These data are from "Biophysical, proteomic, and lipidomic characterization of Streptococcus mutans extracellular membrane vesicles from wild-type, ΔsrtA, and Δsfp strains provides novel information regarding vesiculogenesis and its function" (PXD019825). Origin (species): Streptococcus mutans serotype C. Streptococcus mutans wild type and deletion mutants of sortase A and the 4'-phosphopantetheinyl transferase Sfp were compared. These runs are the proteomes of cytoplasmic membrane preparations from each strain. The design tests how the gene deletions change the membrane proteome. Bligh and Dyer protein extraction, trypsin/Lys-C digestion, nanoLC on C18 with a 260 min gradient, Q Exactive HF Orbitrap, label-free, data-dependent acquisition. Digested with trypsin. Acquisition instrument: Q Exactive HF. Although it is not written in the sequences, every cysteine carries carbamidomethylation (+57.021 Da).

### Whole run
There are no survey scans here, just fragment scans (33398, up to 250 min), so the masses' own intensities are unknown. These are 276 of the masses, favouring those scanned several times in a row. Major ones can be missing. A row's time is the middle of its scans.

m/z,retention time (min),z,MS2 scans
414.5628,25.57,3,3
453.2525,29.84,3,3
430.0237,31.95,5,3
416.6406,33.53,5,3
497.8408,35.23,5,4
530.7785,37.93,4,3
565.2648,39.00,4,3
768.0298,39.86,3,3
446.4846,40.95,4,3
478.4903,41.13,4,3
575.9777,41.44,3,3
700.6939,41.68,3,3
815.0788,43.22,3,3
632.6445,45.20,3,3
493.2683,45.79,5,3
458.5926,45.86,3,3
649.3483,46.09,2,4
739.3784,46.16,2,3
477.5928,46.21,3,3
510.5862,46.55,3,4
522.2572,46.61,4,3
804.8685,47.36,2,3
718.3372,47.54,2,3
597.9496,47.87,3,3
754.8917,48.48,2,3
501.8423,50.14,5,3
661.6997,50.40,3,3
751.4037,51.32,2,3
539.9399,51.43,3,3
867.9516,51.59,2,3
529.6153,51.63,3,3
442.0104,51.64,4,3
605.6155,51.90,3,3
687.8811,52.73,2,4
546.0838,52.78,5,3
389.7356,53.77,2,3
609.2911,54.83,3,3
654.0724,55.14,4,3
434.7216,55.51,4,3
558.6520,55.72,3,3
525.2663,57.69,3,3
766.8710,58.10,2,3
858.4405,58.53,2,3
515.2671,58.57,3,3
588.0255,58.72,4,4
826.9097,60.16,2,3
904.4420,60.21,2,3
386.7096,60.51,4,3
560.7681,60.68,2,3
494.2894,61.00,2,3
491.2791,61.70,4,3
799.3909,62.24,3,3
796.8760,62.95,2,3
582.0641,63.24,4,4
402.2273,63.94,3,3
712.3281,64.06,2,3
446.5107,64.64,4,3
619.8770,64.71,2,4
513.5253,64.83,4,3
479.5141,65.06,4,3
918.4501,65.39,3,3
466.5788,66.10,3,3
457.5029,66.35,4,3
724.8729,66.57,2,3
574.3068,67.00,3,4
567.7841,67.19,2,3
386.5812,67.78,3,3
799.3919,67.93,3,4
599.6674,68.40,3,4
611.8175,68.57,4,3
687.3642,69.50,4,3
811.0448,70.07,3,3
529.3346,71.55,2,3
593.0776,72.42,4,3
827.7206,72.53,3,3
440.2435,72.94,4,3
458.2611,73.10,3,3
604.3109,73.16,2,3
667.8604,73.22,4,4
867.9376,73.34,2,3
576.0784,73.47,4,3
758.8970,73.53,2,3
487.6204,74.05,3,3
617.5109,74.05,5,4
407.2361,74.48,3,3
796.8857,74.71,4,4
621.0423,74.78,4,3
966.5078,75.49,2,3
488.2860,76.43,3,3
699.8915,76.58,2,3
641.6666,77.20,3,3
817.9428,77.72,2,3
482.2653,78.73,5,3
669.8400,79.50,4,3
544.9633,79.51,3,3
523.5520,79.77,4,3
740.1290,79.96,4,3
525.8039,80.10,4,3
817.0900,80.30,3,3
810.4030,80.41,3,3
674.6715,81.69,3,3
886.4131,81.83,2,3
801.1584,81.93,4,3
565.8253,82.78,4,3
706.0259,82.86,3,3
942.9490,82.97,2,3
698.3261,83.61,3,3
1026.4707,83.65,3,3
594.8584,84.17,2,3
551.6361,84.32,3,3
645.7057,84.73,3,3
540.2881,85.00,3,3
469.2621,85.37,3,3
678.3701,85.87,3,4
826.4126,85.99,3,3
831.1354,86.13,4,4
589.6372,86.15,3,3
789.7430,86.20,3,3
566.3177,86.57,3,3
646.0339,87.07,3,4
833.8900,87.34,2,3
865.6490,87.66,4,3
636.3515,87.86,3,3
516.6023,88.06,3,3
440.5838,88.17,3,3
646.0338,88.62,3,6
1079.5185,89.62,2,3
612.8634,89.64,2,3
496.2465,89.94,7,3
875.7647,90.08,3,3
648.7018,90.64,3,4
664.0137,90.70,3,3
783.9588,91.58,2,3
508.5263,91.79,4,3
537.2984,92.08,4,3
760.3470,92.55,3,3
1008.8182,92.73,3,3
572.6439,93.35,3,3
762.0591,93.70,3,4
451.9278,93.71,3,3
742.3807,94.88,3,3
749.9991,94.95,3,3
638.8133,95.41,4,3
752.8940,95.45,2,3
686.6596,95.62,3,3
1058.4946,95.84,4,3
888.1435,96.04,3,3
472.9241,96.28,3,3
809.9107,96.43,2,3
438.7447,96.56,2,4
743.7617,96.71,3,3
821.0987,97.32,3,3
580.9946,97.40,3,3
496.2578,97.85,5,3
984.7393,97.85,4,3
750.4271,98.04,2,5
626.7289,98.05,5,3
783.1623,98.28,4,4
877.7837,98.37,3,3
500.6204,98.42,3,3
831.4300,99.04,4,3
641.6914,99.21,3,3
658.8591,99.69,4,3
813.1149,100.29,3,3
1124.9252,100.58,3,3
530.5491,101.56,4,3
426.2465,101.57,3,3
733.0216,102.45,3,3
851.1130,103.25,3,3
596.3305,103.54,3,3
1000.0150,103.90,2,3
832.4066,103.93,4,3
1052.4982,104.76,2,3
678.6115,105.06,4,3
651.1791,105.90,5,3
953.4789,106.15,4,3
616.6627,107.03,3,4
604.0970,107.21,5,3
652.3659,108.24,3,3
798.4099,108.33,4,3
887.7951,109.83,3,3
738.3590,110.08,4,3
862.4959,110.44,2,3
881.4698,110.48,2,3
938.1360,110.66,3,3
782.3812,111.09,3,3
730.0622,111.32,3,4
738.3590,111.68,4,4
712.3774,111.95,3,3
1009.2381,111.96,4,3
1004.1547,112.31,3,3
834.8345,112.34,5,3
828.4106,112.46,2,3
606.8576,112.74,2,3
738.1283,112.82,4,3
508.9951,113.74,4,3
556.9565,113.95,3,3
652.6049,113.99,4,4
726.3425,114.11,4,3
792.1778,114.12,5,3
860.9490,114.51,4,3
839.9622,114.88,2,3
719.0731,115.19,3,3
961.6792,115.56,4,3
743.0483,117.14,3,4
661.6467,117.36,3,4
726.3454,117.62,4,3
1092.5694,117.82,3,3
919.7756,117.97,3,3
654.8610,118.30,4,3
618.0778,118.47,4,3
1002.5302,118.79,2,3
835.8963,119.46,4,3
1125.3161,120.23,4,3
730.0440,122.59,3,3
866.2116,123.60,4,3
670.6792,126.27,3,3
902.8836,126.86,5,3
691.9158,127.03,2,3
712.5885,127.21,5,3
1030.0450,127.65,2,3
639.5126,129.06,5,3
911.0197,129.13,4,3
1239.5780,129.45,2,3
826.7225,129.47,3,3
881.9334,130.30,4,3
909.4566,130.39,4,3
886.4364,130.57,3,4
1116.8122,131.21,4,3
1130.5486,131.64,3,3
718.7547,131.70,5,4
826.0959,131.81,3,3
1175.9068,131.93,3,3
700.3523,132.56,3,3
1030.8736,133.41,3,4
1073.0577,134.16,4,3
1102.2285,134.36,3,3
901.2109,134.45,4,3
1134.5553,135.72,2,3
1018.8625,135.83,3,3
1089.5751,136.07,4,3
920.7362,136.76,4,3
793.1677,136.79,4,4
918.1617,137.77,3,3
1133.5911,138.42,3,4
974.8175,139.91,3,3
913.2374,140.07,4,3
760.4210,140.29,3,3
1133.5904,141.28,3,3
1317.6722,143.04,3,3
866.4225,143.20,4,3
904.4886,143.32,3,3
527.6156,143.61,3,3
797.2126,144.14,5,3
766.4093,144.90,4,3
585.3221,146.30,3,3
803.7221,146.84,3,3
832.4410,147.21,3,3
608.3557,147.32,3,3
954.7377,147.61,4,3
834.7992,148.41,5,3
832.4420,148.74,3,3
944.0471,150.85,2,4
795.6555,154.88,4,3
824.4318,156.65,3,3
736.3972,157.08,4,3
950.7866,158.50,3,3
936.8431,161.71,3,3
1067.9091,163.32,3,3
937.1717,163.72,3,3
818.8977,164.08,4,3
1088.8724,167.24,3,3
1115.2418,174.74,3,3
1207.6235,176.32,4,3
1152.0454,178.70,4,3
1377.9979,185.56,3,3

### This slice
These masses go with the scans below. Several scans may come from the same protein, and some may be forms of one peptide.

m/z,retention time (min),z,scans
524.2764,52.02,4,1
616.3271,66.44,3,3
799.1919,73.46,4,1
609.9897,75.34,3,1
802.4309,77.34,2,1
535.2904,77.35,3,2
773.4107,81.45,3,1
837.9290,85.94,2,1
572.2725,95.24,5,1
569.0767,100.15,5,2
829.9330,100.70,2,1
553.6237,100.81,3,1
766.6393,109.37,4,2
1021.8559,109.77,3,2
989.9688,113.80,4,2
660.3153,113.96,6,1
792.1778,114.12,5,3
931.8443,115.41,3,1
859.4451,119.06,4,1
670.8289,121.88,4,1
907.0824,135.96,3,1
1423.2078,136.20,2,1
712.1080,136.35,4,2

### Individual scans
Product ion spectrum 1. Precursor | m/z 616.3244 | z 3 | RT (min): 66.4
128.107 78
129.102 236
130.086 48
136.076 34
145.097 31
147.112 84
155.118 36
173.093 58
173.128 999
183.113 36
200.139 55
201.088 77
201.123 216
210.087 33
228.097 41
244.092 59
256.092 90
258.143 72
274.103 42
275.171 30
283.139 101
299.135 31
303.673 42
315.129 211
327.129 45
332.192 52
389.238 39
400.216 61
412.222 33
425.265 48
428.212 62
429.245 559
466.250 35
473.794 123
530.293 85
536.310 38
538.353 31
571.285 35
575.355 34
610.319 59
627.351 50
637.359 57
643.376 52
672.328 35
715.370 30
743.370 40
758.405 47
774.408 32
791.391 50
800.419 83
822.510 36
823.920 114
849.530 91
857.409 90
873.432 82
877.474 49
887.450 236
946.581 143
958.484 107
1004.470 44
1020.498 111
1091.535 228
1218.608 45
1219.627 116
Identified fragments:
147.112,y(1) +K
275.171,y(2) +Q
332.192,y(3) +G
429.245,y(4) +P
530.293,y(5) +T
643.376,y(6) +L
758.405,y(7) +D
873.432,y(8) +D
1020.498,y(9) +F
1091.535,y(10) +A
1219.627,y(11) +K
610.319,y(11)²⁺
823.920,y(15)²⁺
201.123,b(2) +TV
129.102,y(1)-H2O
130.086,y(1)-NH3
258.143,y(2)-NH3
412.222,y(4)-NH3
428.212,y(8)-H2O²⁺
715.370,y(13)-NH3²⁺
183.113,b(2)-H2O
173.128,a(2)
173.093,AE-CO internal
200.139,KA internal
201.088,AE internal
244.092,EN internal
283.139,PGQ internal
315.129,AEN internal
Matches:
1. TVAENLKAFDDLTPGQK (confidence 0.99)
Another precursor seems to contribute: RGELDTANISNTPALFK [z=3] - b(5) 571.285, y(5) 575.355, b(6) 672.328, b(7) 743.370, b(8) 857.409, y(8) 877.474

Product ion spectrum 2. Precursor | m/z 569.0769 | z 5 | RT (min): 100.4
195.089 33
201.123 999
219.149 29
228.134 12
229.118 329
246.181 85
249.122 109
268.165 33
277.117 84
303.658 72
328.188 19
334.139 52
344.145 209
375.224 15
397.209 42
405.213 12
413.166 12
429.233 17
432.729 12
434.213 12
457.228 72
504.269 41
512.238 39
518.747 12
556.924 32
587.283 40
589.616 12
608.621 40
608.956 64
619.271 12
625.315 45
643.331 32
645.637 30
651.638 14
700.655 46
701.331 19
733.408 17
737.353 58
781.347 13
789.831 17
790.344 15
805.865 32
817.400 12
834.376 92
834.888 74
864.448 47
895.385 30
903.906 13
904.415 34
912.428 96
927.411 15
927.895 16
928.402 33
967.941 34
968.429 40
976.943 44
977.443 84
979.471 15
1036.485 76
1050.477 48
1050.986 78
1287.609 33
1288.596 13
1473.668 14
Identified fragments:
246.181,y(2) +VK
375.224,y(3) +E
504.269,y(4) +E
733.408,y(6) +TK
864.448,y(7) +M
432.729,y(7)²⁺
979.471,y(8) +D
1036.485,y(9) +G
518.747,y(9)²⁺
587.283,y(10)²⁺ +H
1287.609,y(11) +N
1473.668,y(12) +W
737.353,y(12)²⁺
805.865,y(13)²⁺ +H
834.376,y(14)²⁺ +G
589.616,y(15)³⁺ +V
912.428,y(16)²⁺ +G
608.621,y(16)³⁺
976.943,y(17)²⁺ +E
651.638,y(17)³⁺
1050.477,y(18)²⁺ +F
700.655,y(18)³⁺
229.118,b(2) +DI
344.145,b(3) +D
457.228,b(4) +L
643.331,b(6) +VS
834.888,b(15)²⁺
903.906,y(16)-NH3²⁺
967.941,y(17)-H2O²⁺
968.429,y(17)-NH3²⁺
625.315,b(6)-H2O
201.123,a(2)
429.233,a(4)
195.089,GH internal
249.122,FE-CO internal
277.117,FE internal
328.188,DLV internal
334.139,FEG internal
608.956,y(16)³⁺ 13C
977.443,y(17)²⁺ 13C
1050.986,y(18)²⁺ 13C
Matches:
1. DIDLVSVFEGVGHWNHGDMTKEEVK (confidence 0.99)

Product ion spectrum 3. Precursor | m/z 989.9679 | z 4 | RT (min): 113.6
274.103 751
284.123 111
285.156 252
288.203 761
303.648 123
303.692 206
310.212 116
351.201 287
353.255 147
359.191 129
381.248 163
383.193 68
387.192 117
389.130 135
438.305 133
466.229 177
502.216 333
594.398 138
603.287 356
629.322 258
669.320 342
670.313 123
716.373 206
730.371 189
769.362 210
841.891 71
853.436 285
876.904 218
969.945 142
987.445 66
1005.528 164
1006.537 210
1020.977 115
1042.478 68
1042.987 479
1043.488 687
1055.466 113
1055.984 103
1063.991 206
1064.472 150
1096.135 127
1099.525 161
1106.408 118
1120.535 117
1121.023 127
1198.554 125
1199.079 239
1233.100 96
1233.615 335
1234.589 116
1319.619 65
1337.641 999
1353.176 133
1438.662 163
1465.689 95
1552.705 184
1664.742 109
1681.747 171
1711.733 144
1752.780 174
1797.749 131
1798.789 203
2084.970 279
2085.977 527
Identified fragments:
351.201,y(3) +FGK
466.229,y(4) +D
603.287,y(5) +H
716.373,y(6) +L
853.436,y(7) +H
1337.641,y(11)
669.320,y(11)²⁺
1438.662,y(12) +T
1552.705,y(13) +N
1681.747,y(14) +E
1752.780,y(15) +A
876.904,y(15)²⁺
969.945,y(16)²⁺ +W
1063.991,y(18)²⁺ +ST
1120.535,y(19)²⁺ +I
1198.554,y(21)²⁺ +GV
1353.176,y(24)²⁺ +PIV
1319.619,y(11)-H2O
1664.742,y(14)-NH3
1055.466,y(18)-NH3²⁺
1106.408,b(10)-H2O
310.212,PIV internal
438.305,KPIV internal
Matches:
1. ATGMQDEDFEKPIVGVISTWAENTPCNIHLHDFGK (confidence 0.90)
Another precursor seems to contribute: TGDLDPAVIPYLMDNTEDFKTPEDIR [z=3] - b(3) 274.103, y(2) 288.203, b(5) 502.216, y(5) 629.322, y(6) 730.371, y(8) 1005.528

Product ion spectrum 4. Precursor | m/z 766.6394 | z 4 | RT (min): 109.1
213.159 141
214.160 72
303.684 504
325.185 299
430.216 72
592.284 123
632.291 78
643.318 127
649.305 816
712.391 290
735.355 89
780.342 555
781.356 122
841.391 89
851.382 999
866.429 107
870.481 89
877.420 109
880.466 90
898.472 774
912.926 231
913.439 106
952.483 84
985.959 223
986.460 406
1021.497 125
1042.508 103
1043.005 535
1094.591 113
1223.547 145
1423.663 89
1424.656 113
Identified fragments:
592.284,y(5)
649.305,y(6) +G
780.342,y(7) +M
851.382,y(8) +A
1021.497,y(10) +GI
1223.547,y(12) +SD
1423.663,y(14) +TV
712.391,b(8)
898.472,b(9) +W
1094.591,b(11) +PV
912.926,y(18)-NH3²⁺
880.466,b(9)-H2O
870.481,a(9)
325.185,PVQ internal
1424.656,y(14) 13C
Matches:
1. VGVKEAGAWPVQFGTITVSDGIAMGTQGMR (confidence 0.90)

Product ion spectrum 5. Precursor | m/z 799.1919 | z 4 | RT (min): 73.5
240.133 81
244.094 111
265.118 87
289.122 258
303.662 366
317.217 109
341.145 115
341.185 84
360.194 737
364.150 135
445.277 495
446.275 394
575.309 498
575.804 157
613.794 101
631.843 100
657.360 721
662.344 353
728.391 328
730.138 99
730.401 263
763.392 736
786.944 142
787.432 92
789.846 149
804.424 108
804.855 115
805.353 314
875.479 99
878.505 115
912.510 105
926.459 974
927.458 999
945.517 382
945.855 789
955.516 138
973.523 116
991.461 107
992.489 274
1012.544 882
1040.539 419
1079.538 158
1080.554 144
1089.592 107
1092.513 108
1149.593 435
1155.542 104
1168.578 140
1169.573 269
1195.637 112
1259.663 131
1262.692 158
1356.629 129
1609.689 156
Identified fragments:
317.217,y(3) +VAK
445.277,y(5) +GA
657.360,y(7) +PD
728.391,y(8) +A
955.516,y(10) +NL
1012.544,y(11) +G
1149.593,y(12) +H
575.309,y(12)²⁺
1262.692,y(13) +L
631.843,y(13)²⁺
878.505,y(18)²⁺
875.479,y(25)³⁺
945.517,y(27)³⁺ +PL
360.194,b(3) +VIM[Oxidation]
244.094,DGA internal
341.145,ENP internal
945.855,y(27)³⁺ 13C
Matches:
1. VIM[Oxidation]PLENPKREDGPLIILHGNLAPDGAVAK (confidence 0.90)
Another precursor seems to contribute: AGKNYNTLEYAEIYTSEGTLR [z=3] - y(6) 662.344, y(7) 763.392, y(8) 926.459, y(10) 1168.578

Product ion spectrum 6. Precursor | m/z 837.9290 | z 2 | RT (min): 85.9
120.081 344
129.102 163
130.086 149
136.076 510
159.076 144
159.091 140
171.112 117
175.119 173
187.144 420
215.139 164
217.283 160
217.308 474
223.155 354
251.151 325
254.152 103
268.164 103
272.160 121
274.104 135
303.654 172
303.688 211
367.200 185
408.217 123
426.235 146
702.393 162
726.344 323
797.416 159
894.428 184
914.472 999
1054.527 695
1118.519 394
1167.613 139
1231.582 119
Identified fragments:
175.119,y(1) +R
702.393,y(5)
914.472,y(7) +PD
1118.519,y(9) +GM[Oxidation]
215.139,b(2) +TL
272.160,b(3) +G
1054.527,y(9)-CH4SO
1167.613,y(10)-CH4SO
254.152,b(3)-H2O
426.235,b(5)-H2O
187.144,a(2)
159.091,imm(W)
Matches:
1. TLGTALGM[Oxidation]PDEIVWR (confidence 0.90)

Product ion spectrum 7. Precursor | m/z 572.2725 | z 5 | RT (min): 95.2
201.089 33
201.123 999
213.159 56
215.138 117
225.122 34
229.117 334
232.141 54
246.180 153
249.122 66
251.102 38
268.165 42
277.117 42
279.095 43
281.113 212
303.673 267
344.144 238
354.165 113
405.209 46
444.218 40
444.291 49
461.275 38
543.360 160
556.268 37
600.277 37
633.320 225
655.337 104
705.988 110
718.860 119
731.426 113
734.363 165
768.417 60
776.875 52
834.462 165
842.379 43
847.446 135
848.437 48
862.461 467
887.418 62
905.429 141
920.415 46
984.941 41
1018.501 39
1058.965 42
Relative to scan 2, the neutral mass is about 15.98 Da heavier. Shared peaks include that scan's b(2), b(3) and y(2). Moved by the same mass, divided by the ion's charge: scan 2's y(14)²⁺ to 842.379, y(16)²⁺ to 920.415, y(17)²⁺ to 984.941, y(18)³⁺ to 705.988.
Identified fragments:
246.180,y(2) +VK
842.379,y(14)²⁺
920.415,y(16)²⁺ +GV
984.941,y(17)²⁺ +E
705.988,y(18)³⁺ +F
229.117,b(2) +DI
344.144,b(3) +D
1018.501,b(9)
201.123,a(2)
Matches:
1. DIDLVSVFEGVGHWNHGDM[Oxidation]TKEEVK (confidence 0.90)

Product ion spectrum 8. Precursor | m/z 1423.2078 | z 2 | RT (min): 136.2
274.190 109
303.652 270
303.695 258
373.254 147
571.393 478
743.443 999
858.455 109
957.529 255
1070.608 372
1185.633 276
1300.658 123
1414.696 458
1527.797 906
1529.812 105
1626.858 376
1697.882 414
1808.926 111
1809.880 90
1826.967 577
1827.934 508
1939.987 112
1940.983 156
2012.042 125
Identified fragments:
274.190,y(2) +VR
373.254,y(3) +V
571.393,y(5) +VV
743.443,y(7) +GD
858.455,y(8) +D
957.529,y(9) +V
1070.608,y(10) +I
1185.633,y(11) +D
1300.658,y(12) +D
1414.696,y(13) +N
1527.797,y(14) +L
1626.858,y(15) +V
1697.882,y(16) +A
1826.967,y(17) +E
1939.987,y(18) +I
1808.926,y(17)-H2O
1809.880,y(17)-NH3
1940.983,y(18) 13C
Matches:
1. VFNSEEEAIEAVLNDDIVDGDVVVVR (confidence 0.99)

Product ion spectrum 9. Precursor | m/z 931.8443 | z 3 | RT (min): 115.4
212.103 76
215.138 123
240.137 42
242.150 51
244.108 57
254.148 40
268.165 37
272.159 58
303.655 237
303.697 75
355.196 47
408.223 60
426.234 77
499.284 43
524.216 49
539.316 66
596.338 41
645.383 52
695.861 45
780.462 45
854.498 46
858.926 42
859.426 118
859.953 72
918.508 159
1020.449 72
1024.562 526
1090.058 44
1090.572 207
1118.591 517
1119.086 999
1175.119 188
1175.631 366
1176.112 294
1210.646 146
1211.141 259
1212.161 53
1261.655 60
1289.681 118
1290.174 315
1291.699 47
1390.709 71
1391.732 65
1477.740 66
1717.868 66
Identified fragments:
780.462,y(8)
918.508,y(16)²⁺
1024.562,y(18)²⁺ +PD
1090.058,y(19)²⁺ +M
1118.591,y(20)²⁺ +G
1175.119,y(21)²⁺ +L
1210.646,y(22)²⁺ +A
1289.681,y(24)²⁺ +GT
215.138,b(2) +TL
272.159,b(3) +G
254.148,b(3)-H2O
355.196,b(4)-H2O
426.234,b(5)-H2O
539.316,b(6)-H2O
596.338,b(7)-H2O
212.103,GPG internal
242.150,ALG internal
268.165,PGL internal
1119.086,y(20)²⁺ 13C
1175.631,y(21)²⁺ 13C
1211.141,y(22)²⁺ 13C
1290.174,y(24)²⁺ 13C
Matches:
1. TLGTALGMPDEIVWRQPFPGPGLAIR via the M+1 peak (confidence 0.90)

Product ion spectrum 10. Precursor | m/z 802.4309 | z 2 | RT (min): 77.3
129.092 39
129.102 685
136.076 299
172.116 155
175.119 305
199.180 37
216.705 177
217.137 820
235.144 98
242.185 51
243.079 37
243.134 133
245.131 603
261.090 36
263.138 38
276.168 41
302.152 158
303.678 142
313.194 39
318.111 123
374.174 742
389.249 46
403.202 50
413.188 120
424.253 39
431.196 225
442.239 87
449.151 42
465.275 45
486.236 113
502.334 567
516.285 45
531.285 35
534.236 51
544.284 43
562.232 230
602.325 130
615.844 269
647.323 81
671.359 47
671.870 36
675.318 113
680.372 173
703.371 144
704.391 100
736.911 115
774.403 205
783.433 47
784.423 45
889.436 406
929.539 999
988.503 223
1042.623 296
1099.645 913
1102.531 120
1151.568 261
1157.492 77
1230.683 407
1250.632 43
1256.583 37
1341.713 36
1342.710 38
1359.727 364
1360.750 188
Identified fragments:
175.119,y(1) +R
276.168,y(2) +T
389.249,y(3) +L
502.334,y(4) +I
704.391,y(6) +SD
929.539,y(8) +KP
465.275,y(8)²⁺
1042.623,y(9) +L
1099.645,y(10) +G
1230.683,y(11) +M
615.844,y(11)²⁺
1359.727,y(12) +E
680.372,y(12)²⁺
736.911,y(13)²⁺ +L
245.131,b(2) +ML
374.174,b(3) +E
562.232,b(5) +MG
675.318,b(6) +L
1102.531,b(10)
783.433,y(7)-H2O
784.423,y(7)-NH3
1341.713,y(12)-H2O
1342.710,y(12)-NH3
671.359,y(12)-H2O²⁺
217.137,a(2)
534.236,a(5)
647.323,a(6)
242.185,LK internal
243.079,EM-H2O internal
243.134,LE internal
261.090,EM internal
302.152,MGL internal
318.111,EMG internal
431.196,LEMG internal
Matches:
1. MLEMGLKPSDILTR (confidence 0.99)
Another precursor seems to contribute: SGNPSMGVGAGNGAVYVDATANLER [z=3] - y(4) 531.285, y(5) 602.325, y(6) 703.371, y(7) 774.403, y(8) 889.436, y(9) 988.503, y(10) 1151.568, b(14) 1157.492, y(11) 1250.632

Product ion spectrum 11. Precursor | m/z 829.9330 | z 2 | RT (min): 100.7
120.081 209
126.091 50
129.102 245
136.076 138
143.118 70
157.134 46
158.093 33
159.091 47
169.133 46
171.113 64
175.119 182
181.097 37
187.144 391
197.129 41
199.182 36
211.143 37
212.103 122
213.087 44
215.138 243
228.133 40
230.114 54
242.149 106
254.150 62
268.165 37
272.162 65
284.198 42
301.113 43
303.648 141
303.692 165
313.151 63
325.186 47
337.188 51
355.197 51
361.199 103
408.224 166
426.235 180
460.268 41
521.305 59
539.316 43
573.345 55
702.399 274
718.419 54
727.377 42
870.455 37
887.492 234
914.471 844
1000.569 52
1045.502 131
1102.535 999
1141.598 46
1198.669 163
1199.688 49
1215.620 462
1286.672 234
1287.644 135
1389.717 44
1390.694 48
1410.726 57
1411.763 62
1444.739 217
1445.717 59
Relative to scan 6, this peptide measures about 15.99 Da lighter. Recurring here: scan 6's b(2), b(3), y(1), y(5) and y(7). Moved by the same mass: that scan's y(9) to 1102.535.
Identified fragments:
175.119,y(1) +R
361.199,y(2) +W
460.268,y(3) +V
573.345,y(4) +I
702.399,y(5) +E
914.471,y(7) +PD
1045.502,y(8) +M
1102.535,y(9) +G
1215.620,y(10) +L
1286.672,y(11) +A
1444.739,y(13) +GT
215.138,b(2) +TL
272.162,b(3) +G
158.093,y(1)-NH3
197.129,b(2)-H2O
254.150,b(3)-H2O
355.197,b(4)-H2O
426.235,b(5)-H2O
539.316,b(6)-H2O
727.377,b(8)-H2O
187.144,a(2)
143.118,LG-CO internal
171.113,LG internal
212.103,GTA-H2O internal
213.087,PD internal
230.114,GTA internal
242.149,ALG internal
159.091,imm(W)
Matches:
1. TLGTALGMPDEIVWR (confidence 0.99)

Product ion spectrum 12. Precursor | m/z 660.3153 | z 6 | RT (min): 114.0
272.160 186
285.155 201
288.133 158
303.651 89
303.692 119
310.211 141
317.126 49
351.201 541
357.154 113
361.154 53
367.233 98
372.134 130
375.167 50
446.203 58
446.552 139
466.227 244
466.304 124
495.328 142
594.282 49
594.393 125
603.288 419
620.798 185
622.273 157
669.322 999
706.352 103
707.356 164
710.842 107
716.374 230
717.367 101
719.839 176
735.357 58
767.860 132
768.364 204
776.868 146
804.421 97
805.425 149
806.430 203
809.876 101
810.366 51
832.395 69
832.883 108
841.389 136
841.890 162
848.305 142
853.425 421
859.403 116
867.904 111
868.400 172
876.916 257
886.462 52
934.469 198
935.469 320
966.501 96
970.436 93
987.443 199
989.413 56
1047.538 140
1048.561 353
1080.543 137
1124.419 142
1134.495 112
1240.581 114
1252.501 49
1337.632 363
The same neutral mass as scan 3, at another charge and at about the same time. Shared peaks include that scan's y(3), y(4), y(5), y(6), y(7), y(11), y(11)²⁺ and y(15)²⁺.
Identified fragments:
351.201,y(3) +FGK
466.227,y(4) +D
603.288,y(5) +H
716.374,y(6) +L
853.425,y(7) +H
966.501,y(8) +I
1080.543,y(9) +N
1240.581,y(10) +C
620.798,y(10)²⁺
1337.632,y(11) +P
669.322,y(11)²⁺
446.552,y(11)³⁺
719.839,y(12)²⁺ +T
776.868,y(13)²⁺ +N
841.389,y(14)²⁺ +E
876.916,y(15)²⁺ +A
832.395,y(22)³⁺
361.154,b(4)
848.305,b(8)
1124.419,b(10) +FE
1252.501,b(11) +K
809.876,b(15)²⁺
859.403,b(16)²⁺ +V
710.842,y(12)-H2O²⁺
767.860,y(13)-H2O²⁺
768.364,y(13)-NH3²⁺
832.883,y(14)-NH3²⁺
867.904,y(15)-H2O²⁺
868.400,y(15)-NH3²⁺
288.133,TW internal
310.211,PIV internal
317.126,GMQ internal
357.154,STW-H2O internal
367.233,PIVG internal
372.134,PCN internal
375.167,STW internal
446.203,STWA internal
622.273,PCNIH internal
735.357,PCNIHL internal
841.890,y(14)²⁺ 13C
Matches:
1. ATGMQDEDFEKPIVGVISTWAENTPCNIHLHDFGK (confidence 0.99)

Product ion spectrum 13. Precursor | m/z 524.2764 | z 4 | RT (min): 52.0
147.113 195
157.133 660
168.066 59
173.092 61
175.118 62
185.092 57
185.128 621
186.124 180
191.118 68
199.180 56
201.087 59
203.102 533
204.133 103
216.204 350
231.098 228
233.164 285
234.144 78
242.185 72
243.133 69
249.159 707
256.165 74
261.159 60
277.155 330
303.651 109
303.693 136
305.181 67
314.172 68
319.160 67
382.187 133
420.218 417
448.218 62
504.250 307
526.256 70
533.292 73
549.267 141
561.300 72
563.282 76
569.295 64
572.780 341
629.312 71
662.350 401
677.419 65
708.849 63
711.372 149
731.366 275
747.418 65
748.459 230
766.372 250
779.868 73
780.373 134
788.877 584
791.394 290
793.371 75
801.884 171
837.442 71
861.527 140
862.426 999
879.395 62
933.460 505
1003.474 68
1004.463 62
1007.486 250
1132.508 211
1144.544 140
Identified fragments:
147.113,y(1) +K
204.133,y(2) +G
305.181,y(3) +T
1007.486,y(9)
504.250,y(9)²⁺
1144.544,y(10) +H
572.780,y(10)²⁺
382.187,y(10)³⁺
629.312,y(11)²⁺ +L
731.366,y(13)²⁺ +GF
788.877,y(14)²⁺ +N[Deamidated]
526.256,y(14)³⁺
277.155,b(2) +YL
837.442,b(7)
186.124,y(2)-H2O
933.460,y(8)-NH3
779.868,y(14)-H2O²⁺
780.373,y(14)-NH3²⁺
249.159,a(2)
448.218,KN[Deamidated]GF internal
Matches:
1. YLLKN[Deamidated]GFLHGDRITCTGK (confidence 0.98)

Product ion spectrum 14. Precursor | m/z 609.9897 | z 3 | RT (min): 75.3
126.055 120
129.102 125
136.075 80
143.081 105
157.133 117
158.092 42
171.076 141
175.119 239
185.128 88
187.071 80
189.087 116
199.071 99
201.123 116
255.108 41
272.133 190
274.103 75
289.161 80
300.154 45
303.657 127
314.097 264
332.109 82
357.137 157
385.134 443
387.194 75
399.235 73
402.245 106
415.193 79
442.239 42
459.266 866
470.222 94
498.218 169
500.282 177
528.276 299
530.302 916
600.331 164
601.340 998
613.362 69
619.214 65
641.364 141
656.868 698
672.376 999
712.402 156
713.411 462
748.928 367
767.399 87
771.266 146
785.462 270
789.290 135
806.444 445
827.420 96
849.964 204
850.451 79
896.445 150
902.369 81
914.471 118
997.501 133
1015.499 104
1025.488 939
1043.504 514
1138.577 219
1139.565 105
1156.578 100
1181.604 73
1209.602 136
Identified fragments:
175.119,y(1) +R
289.161,y(2) +N
402.245,y(3) +L
459.266,y(4) +G
530.302,y(5) +A
601.340,y(6) +A
672.376,y(7) +A
785.462,y(8) +I
600.331,y(11)²⁺ +REE
656.868,y(12)²⁺ +L
713.411,y(13)²⁺ +I
748.928,y(14)²⁺ +A
806.444,y(15)²⁺ +D
849.964,y(16)²⁺ +S
332.109,b(3) +ESD
1043.504,b(9)
1156.578,b(10) +I
827.420,b(16)²⁺
158.092,y(1)-NH3
272.133,y(2)-NH3
442.239,y(4)-NH3
199.071,b(2)-H2O
314.097,b(3)-H2O
385.134,b(4)-H2O
498.218,b(5)-H2O
767.399,b(7)-H2O
896.445,b(8)-H2O
1025.488,b(9)-H2O
1138.577,b(10)-H2O
1139.565,b(10)-NH3
1209.602,b(11)-H2O
189.087,a(2)
1015.499,a(9)
143.081,AA internal
157.133,AI-CO internal
185.128,AI internal
187.071,DA internal
274.103,SDA internal
300.154,DAI internal
399.235,LRE internal
415.193,REE internal
528.276,LREE internal
Matches:
1. ESDAILREEIAAAGLNR (confidence 0.99)

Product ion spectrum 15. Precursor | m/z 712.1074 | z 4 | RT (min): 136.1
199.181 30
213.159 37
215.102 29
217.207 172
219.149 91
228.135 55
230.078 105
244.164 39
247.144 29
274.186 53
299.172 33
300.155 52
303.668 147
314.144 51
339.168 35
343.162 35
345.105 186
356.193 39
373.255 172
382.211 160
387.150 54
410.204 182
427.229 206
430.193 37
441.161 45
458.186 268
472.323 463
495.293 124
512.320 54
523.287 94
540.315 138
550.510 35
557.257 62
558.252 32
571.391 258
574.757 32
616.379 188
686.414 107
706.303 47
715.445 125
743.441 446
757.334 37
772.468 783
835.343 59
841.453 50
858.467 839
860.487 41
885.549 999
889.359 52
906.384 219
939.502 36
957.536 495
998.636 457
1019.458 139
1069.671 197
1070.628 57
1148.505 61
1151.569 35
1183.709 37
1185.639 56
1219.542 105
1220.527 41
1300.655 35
Same neutral mass as scan 8, at another charge and at about the same time. The peaks in common include scan 8's y(3), y(5), y(7), y(8), y(9), y(10), y(11) and y(12).
Identified fragments:
274.186,y(2) +VR
373.255,y(3) +V
472.323,y(4) +V
571.391,y(5) +V
686.414,y(6) +D
743.441,y(7) +G
858.467,y(8) +D
957.536,y(9) +V
1070.628,y(10) +I
1185.639,y(11) +D
1300.655,y(12) +D
247.144,b(2) +VF
706.303,b(6)
835.343,b(7) +E
906.384,b(8) +A
1019.458,b(9) +I
1148.505,b(10) +E
1219.542,b(11) +A
889.359,b(8)-NH3
219.149,a(2)
213.159,VL internal
215.102,VD internal
228.135,LN internal
230.078,ND internal
300.155,EAV internal
343.162,LND internal
345.105,NDD internal
387.150,VDGD internal
458.186,LNDD internal
Matches:
1. VFNSEEEAIEAVLNDDIVDGDVVVVR (confidence 0.99)
Another precursor seems to contribute: LGANAILGVSIAVAR [z=2] - b(4) 356.193, b(5) 427.229, b(6) 540.315, y(6) 616.379, y(7) 715.445, y(8) 772.468, y(9) 885.549, y(10) 998.636, y(11) 1069.671, y(12) 1183.709

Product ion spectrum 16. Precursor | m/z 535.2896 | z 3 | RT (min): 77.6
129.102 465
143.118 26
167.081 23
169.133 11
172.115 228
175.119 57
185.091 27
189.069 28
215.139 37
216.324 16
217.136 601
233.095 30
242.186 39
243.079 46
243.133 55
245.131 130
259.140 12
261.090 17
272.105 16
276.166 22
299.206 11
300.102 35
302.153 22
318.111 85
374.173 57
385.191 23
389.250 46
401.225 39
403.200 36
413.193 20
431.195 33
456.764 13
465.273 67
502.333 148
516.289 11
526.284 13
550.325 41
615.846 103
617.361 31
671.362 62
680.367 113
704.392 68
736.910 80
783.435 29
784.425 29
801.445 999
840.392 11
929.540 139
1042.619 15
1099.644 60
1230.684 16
Same neutral mass as scan 10, at another charge and at about the same time. The peaks in common include that scan's y(8), y(8)²⁺, y(9), y(10), y(11), y(11)²⁺, y(12)²⁺ and y(13)²⁺.
Identified fragments:
175.119,y(1) +R
276.166,y(2) +T
389.250,y(3) +L
502.333,y(4) +I
617.361,y(5) +D
704.392,y(6) +S
801.445,y(7) +P
401.225,y(7)²⁺
929.540,y(8) +K
465.273,y(8)²⁺
1042.619,y(9) +L
1099.644,y(10) +G
550.325,y(10)²⁺
1230.684,y(11) +M
615.846,y(11)²⁺
680.367,y(12)²⁺ +E
736.910,y(13)²⁺ +L
245.131,b(2) +ML
374.173,b(3) +E
259.140,y(2)-NH3
783.435,y(7)-H2O
784.425,y(7)-NH3
456.764,y(8)-NH3²⁺
671.362,y(12)-H2O²⁺
217.136,a(2)
167.081,PS-H2O internal
185.091,PS internal
189.069,MG internal
215.139,LT internal
233.095,EM-CO internal
242.186,LK internal
243.079,EM-H2O internal
243.133,LE internal
261.090,EM internal
299.206,GLK internal
300.102,EMG-H2O internal
302.153,MGL internal
318.111,EMG internal
431.195,LEMG internal
526.284,PSDIL internal
Matches:
1. MLEMGLKPSDILTR (confidence 0.99)

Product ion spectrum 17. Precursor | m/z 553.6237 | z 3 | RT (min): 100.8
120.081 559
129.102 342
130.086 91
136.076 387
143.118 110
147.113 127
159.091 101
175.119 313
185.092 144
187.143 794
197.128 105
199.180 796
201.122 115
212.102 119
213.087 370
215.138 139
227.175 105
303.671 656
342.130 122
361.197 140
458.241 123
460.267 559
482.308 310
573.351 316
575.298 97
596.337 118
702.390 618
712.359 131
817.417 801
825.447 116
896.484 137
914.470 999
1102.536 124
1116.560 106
Same neutral mass as scan 11, at another charge and at about the same time. The peaks in common include that scan's b(2), y(1), y(2), y(3), y(4), y(5), y(7) and y(9).
Identified fragments:
175.119,y(1) +R
361.197,y(2) +W
460.267,y(3) +V
573.351,y(4) +I
702.390,y(5) +E
817.417,y(6) +D
914.470,y(7) +P
1102.536,y(9) +GM
215.138,b(2) +TL
197.128,b(2)-H2O
596.337,b(7)-H2O
187.143,a(2)
185.092,PD-CO internal
213.087,PD internal
342.130,PDE internal
159.091,imm(W)
Matches:
1. TLGTALGMPDEIVWR (confidence 0.99)

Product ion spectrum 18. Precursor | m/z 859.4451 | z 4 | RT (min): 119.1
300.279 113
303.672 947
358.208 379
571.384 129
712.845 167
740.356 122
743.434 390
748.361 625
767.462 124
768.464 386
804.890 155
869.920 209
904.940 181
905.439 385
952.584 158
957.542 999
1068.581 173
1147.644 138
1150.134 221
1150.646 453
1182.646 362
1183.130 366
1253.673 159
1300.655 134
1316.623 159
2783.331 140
Against scan 8, this peptide measures about 589.35 Da heavier. Recurring here: that scan's y(5), y(7), y(9) and y(12).
Identified fragments:
571.384,y(5)
743.434,y(7) +GD
957.542,y(9) +VD
1300.655,y(12) +DDI
712.845,b(13)²⁺
748.361,b(14)²⁺ +A
804.890,b(15)²⁺ +I
904.940,b(17)²⁺ +EA
905.439,b(17)²⁺ 13C
Matches:
1. HVGPAKVFNSEEEAIEAVLNDDIVDGDVVVVR (confidence 0.90)

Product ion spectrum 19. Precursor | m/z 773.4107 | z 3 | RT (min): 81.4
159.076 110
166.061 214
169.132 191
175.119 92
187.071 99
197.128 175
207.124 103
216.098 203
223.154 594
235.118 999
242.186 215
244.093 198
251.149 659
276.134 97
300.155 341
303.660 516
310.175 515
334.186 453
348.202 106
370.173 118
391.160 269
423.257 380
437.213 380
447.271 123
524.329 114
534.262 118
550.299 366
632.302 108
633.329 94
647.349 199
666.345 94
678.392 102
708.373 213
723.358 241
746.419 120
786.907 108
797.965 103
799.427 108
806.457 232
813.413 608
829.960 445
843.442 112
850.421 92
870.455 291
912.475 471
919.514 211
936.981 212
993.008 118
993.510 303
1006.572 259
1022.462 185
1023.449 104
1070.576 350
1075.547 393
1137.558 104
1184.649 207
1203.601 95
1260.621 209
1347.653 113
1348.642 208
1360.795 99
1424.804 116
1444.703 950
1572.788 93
Identified fragments:
310.175,y(2) +YK
423.257,y(3) +L
666.345,y(5) +QD
813.413,y(6) +F
912.475,y(7) +V
1075.547,y(8) +Y
1203.601,y(9) +Q
1260.621,y(10) +G
1347.653,y(11) +S
1444.703,y(12) +P
1572.788,y(13) +K
786.907,y(13)²⁺
843.442,y(14)²⁺ +L
993.008,y(17)²⁺ +LAD
197.128,b(2) +VP
334.186,b(3) +H
447.271,b(4) +L
633.329,b(6) +AD
746.419,b(7) +L
169.132,a(2)
300.155,LAD internal
348.202,PHL internal
370.173,PSGQ internal
391.160,FQD internal
437.213,HLAD internal
534.262,PHLAD internal
632.302,PSGQYV internal
647.349,PHLADL internal
Matches:
1. VPHLADLKPSGQYVFQDLYK (confidence 0.99)
Another precursor seems to contribute: TGGEFGLPHGLAISIAM[Oxidation]QHVIR [z=3] - b(2) 159.076, y(1) 175.119, b(3) 216.098, y(4) 524.329, y(6) 799.427, y(7) 870.455, y(9) 1070.576, b(12) 1137.558, y(13) 1424.804

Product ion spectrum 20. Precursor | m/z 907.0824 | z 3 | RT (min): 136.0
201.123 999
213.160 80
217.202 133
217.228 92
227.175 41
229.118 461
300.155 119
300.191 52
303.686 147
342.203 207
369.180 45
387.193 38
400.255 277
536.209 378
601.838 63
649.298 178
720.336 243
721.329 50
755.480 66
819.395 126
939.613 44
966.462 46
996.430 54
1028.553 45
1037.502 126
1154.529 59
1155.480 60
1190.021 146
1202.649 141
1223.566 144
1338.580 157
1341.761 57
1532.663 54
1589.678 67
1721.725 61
Identified fragments:
536.209,y(5)
649.298,y(6) +I
720.336,y(7) +A
819.395,y(8) +V
966.462,y(9) +F
1037.502,y(10) +A
1223.566,y(12) +AD
1338.580,y(13) +N[Deamidated]
1532.663,y(15) +GH
1589.678,y(16) +G
996.430,y(20)²⁺
229.118,b(2) +DI
342.203,b(3) +I
201.123,a(2)
227.175,II internal
300.155,IAD internal
Matches:
1. DIIADSIEAAMGGHN[Deamidated]ADAFVAIGGCDK (confidence 0.98)

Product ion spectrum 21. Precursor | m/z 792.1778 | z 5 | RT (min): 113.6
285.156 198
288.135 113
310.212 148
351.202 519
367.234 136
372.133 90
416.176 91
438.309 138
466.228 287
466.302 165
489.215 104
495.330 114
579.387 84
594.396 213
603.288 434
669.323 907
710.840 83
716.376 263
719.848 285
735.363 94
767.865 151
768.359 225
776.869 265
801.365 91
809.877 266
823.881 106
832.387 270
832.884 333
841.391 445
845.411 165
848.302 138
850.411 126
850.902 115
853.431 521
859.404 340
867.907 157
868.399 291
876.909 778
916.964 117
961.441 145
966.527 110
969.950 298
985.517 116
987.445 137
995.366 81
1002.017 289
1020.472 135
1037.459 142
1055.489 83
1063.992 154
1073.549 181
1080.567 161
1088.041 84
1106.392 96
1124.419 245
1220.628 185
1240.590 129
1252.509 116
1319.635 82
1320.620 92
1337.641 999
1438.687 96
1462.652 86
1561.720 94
Same neutral mass as scan 12, in a different charge state and at about the same time. Shared peaks include that scan's y(9), y(10), y(11), y(11)²⁺, y(12)²⁺, y(13)²⁺, y(14)²⁺ and y(15)²⁺.
Identified fragments:
351.202,y(3) +FGK
466.228,y(4) +D
603.288,y(5) +H
716.376,y(6) +L
853.431,y(7) +H
1080.567,y(9) +NI
1240.590,y(10) +C
1337.641,y(11) +P
669.323,y(11)²⁺
1438.687,y(12) +T
719.848,y(12)²⁺
776.869,y(13)²⁺ +N
841.391,y(14)²⁺ +E
876.909,y(15)²⁺ +A
969.950,y(16)²⁺ +W
1020.472,y(17)²⁺ +T
1063.992,y(18)²⁺ +S
489.215,b(5)
848.302,b(8) +DED
1124.419,b(10) +FE
1252.509,b(11) +K
1462.652,b(13) +PI
1561.720,b(14) +V
809.877,b(15)²⁺ +G
859.404,b(16)²⁺ +V
1319.635,y(11)-H2O
1320.620,y(11)-NH3
710.840,y(12)-H2O²⁺
767.865,y(13)-H2O²⁺
768.359,y(13)-NH3²⁺
832.387,y(14)-H2O²⁺
832.884,y(14)-NH3²⁺
867.907,y(15)-H2O²⁺
868.399,y(15)-NH3²⁺
961.441,y(16)-NH3²⁺
801.365,b(15)-NH3²⁺
850.411,b(16)-H2O²⁺
850.902,b(16)-NH3²⁺
288.135,TW internal
310.212,PIV internal
367.234,PIVG internal
372.133,PCN internal
416.176,AENT internal
438.309,KPIV internal
466.302,PIVGV internal
579.387,PIVGVI internal
735.363,PCNIHL internal
Matches:
1. ATGMQDEDFEKPIVGVISTWAENTPCNIHLHDFGK (confidence 0.99)

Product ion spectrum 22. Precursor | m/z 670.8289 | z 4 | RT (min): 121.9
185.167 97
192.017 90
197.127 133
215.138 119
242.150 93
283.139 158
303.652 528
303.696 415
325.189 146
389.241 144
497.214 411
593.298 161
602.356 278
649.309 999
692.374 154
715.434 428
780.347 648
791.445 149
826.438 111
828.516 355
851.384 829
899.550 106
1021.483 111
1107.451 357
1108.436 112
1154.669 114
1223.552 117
Relative to scan 4, this peptide measures about 383.24 Da lighter. Recurring here: scan 4's y(6), y(7), y(8), y(10) and y(12).
Identified fragments:
649.309,y(6)
780.347,y(7) +M
851.384,y(8) +A
1021.483,y(10) +GI
1223.552,y(12) +SD
497.214,b(5)-H2O
197.127,PV internal
215.138,TI internal
242.150,GIA internal
325.189,PVQ internal
Matches:
1. EAGAWPVQFGTITVSDGIAMGTQGMR (confidence 0.60)
2. anything else (confidence 0.40)

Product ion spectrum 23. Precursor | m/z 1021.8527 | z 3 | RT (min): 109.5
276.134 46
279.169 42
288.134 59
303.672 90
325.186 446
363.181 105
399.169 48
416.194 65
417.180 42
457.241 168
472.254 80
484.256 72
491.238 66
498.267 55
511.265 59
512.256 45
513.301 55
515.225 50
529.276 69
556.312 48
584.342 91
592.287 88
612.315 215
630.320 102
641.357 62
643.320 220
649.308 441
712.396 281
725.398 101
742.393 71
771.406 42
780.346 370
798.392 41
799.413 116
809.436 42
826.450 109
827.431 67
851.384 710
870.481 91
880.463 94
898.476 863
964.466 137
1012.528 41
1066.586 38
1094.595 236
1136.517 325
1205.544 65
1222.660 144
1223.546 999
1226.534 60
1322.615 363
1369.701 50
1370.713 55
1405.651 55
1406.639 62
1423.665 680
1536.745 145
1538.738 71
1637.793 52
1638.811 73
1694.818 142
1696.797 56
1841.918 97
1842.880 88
The same neutral mass as scan 4, at another charge and at about the same time. The peaks in common include scan 4's b(9), b(11), y(5), y(6), y(7), y(8), y(12) and y(14).
Identified fragments:
363.181,y(3) +GMR
491.238,y(4) +Q
592.287,y(5) +T
649.308,y(6) +G
780.346,y(7) +M
851.384,y(8) +A
964.466,y(9) +I
1136.517,y(11) +DG
1223.546,y(12) +S
1322.615,y(13) +V
1423.665,y(14) +T
1536.745,y(15) +I
1637.793,y(16) +T
1694.818,y(17) +G
513.301,b(5)
584.342,b(6) +A
641.357,b(7) +G
712.396,b(8) +A
898.476,b(9) +W
498.267,b(10)²⁺ +P
1094.595,b(11) +V
1222.660,b(12) +Q
288.134,y(5)-NH3²⁺
1205.544,y(12)-H2O
1405.651,y(14)-H2O
1406.639,y(14)-NH3
880.463,b(9)-H2O
870.481,a(9)
276.134,QF internal
325.186,PVQ internal
472.254,PVQF internal
511.265,WPVQ internal
529.276,PVQFG internal
630.320,PVQFGT internal
Matches:
1. VGVKEAGAWPVQFGTITVSDGIAMGTQGMR (confidence 0.99)

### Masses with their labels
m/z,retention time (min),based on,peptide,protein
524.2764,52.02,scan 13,YLLKN[Deamidated]GFLHGDRITCTGK,ilvD
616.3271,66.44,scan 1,TVAENLKAFDDLTPGQK,ilvD
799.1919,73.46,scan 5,VIM[Oxidation]PLENPKREDGPLIILHGNLAPDGAVAK,ilvD
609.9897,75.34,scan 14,ESDAILREEIAAAGLNR,guaA
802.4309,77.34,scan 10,MLEMGLKPSDILTR,ilvD
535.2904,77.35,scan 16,MLEMGLKPSDILTR,ilvD
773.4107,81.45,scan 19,VPHLADLKPSGQYVFQDLYK,ilvD
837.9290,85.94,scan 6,TLGTALGM[Oxidation]PDEIVWR,guaA
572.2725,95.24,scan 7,DIDLVSVFEGVGHWNHGDM[Oxidation]TKEEVK,ilvD
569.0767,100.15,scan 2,DIDLVSVFEGVGHWNHGDMTKEEVK,ilvD
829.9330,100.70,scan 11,TLGTALGMPDEIVWR,guaA
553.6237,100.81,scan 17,TLGTALGMPDEIVWR,guaA
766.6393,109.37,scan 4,VGVKEAGAWPVQFGTITVSDGIAMGTQGMR,ilvD
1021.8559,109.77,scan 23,VGVKEAGAWPVQFGTITVSDGIAMGTQGMR,ilvD
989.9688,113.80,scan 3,ATGMQDEDFEKPIVGVISTWAENTPCNIHLHDFGK,ilvD
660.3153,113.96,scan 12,ATGMQDEDFEKPIVGVISTWAENTPCNIHLHDFGK,ilvD
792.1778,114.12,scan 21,ATGMQDEDFEKPIVGVISTWAENTPCNIHLHDFGK,ilvD
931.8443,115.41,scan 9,TLGTALGMPDEIVWRQPFPGPGLAIR via the M+1 peak,guaA
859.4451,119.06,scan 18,HVGPAKVFNSEEEAIEAVLNDDIVDGDVVVVR,ilvD
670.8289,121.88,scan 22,EAGAWPVQFGTITVSDGIAMGTQGMR (uncertain),"ilvD, if the peptide is right"
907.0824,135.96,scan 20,DIIADSIEAAMGGHN[Deamidated]ADAFVAIGGCDK,ilvD
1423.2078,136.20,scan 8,VFNSEEEAIEAVLNDDIVDGDVVVVR,ilvD
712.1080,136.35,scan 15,VFNSEEEAIEAVLNDDIVDGDVVVVR,ilvD

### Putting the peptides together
- Scans 1, 2, 3, 4, 5, 7, 8, 10, 12, 13, 15, 16, 18, 19, 20, 21 and 23: 11 peptides of Dihydroxy-acid dehydratase (ilvD, Q8DRT7). These scans cover residues 31-65, 69-98, 105-131, 164-188, 248-261, 307-326, 336-400 and 409-440 of its 571 residues. Scan 22 may belong here too.
- Scans 6, 9, 11, 14 and 17: 3 peptides of GMP synthase [glutamine-hydrolyzing] (guaA, Q8DU81). These scans cover residues 378-403 and 418-434 of its 517 residues.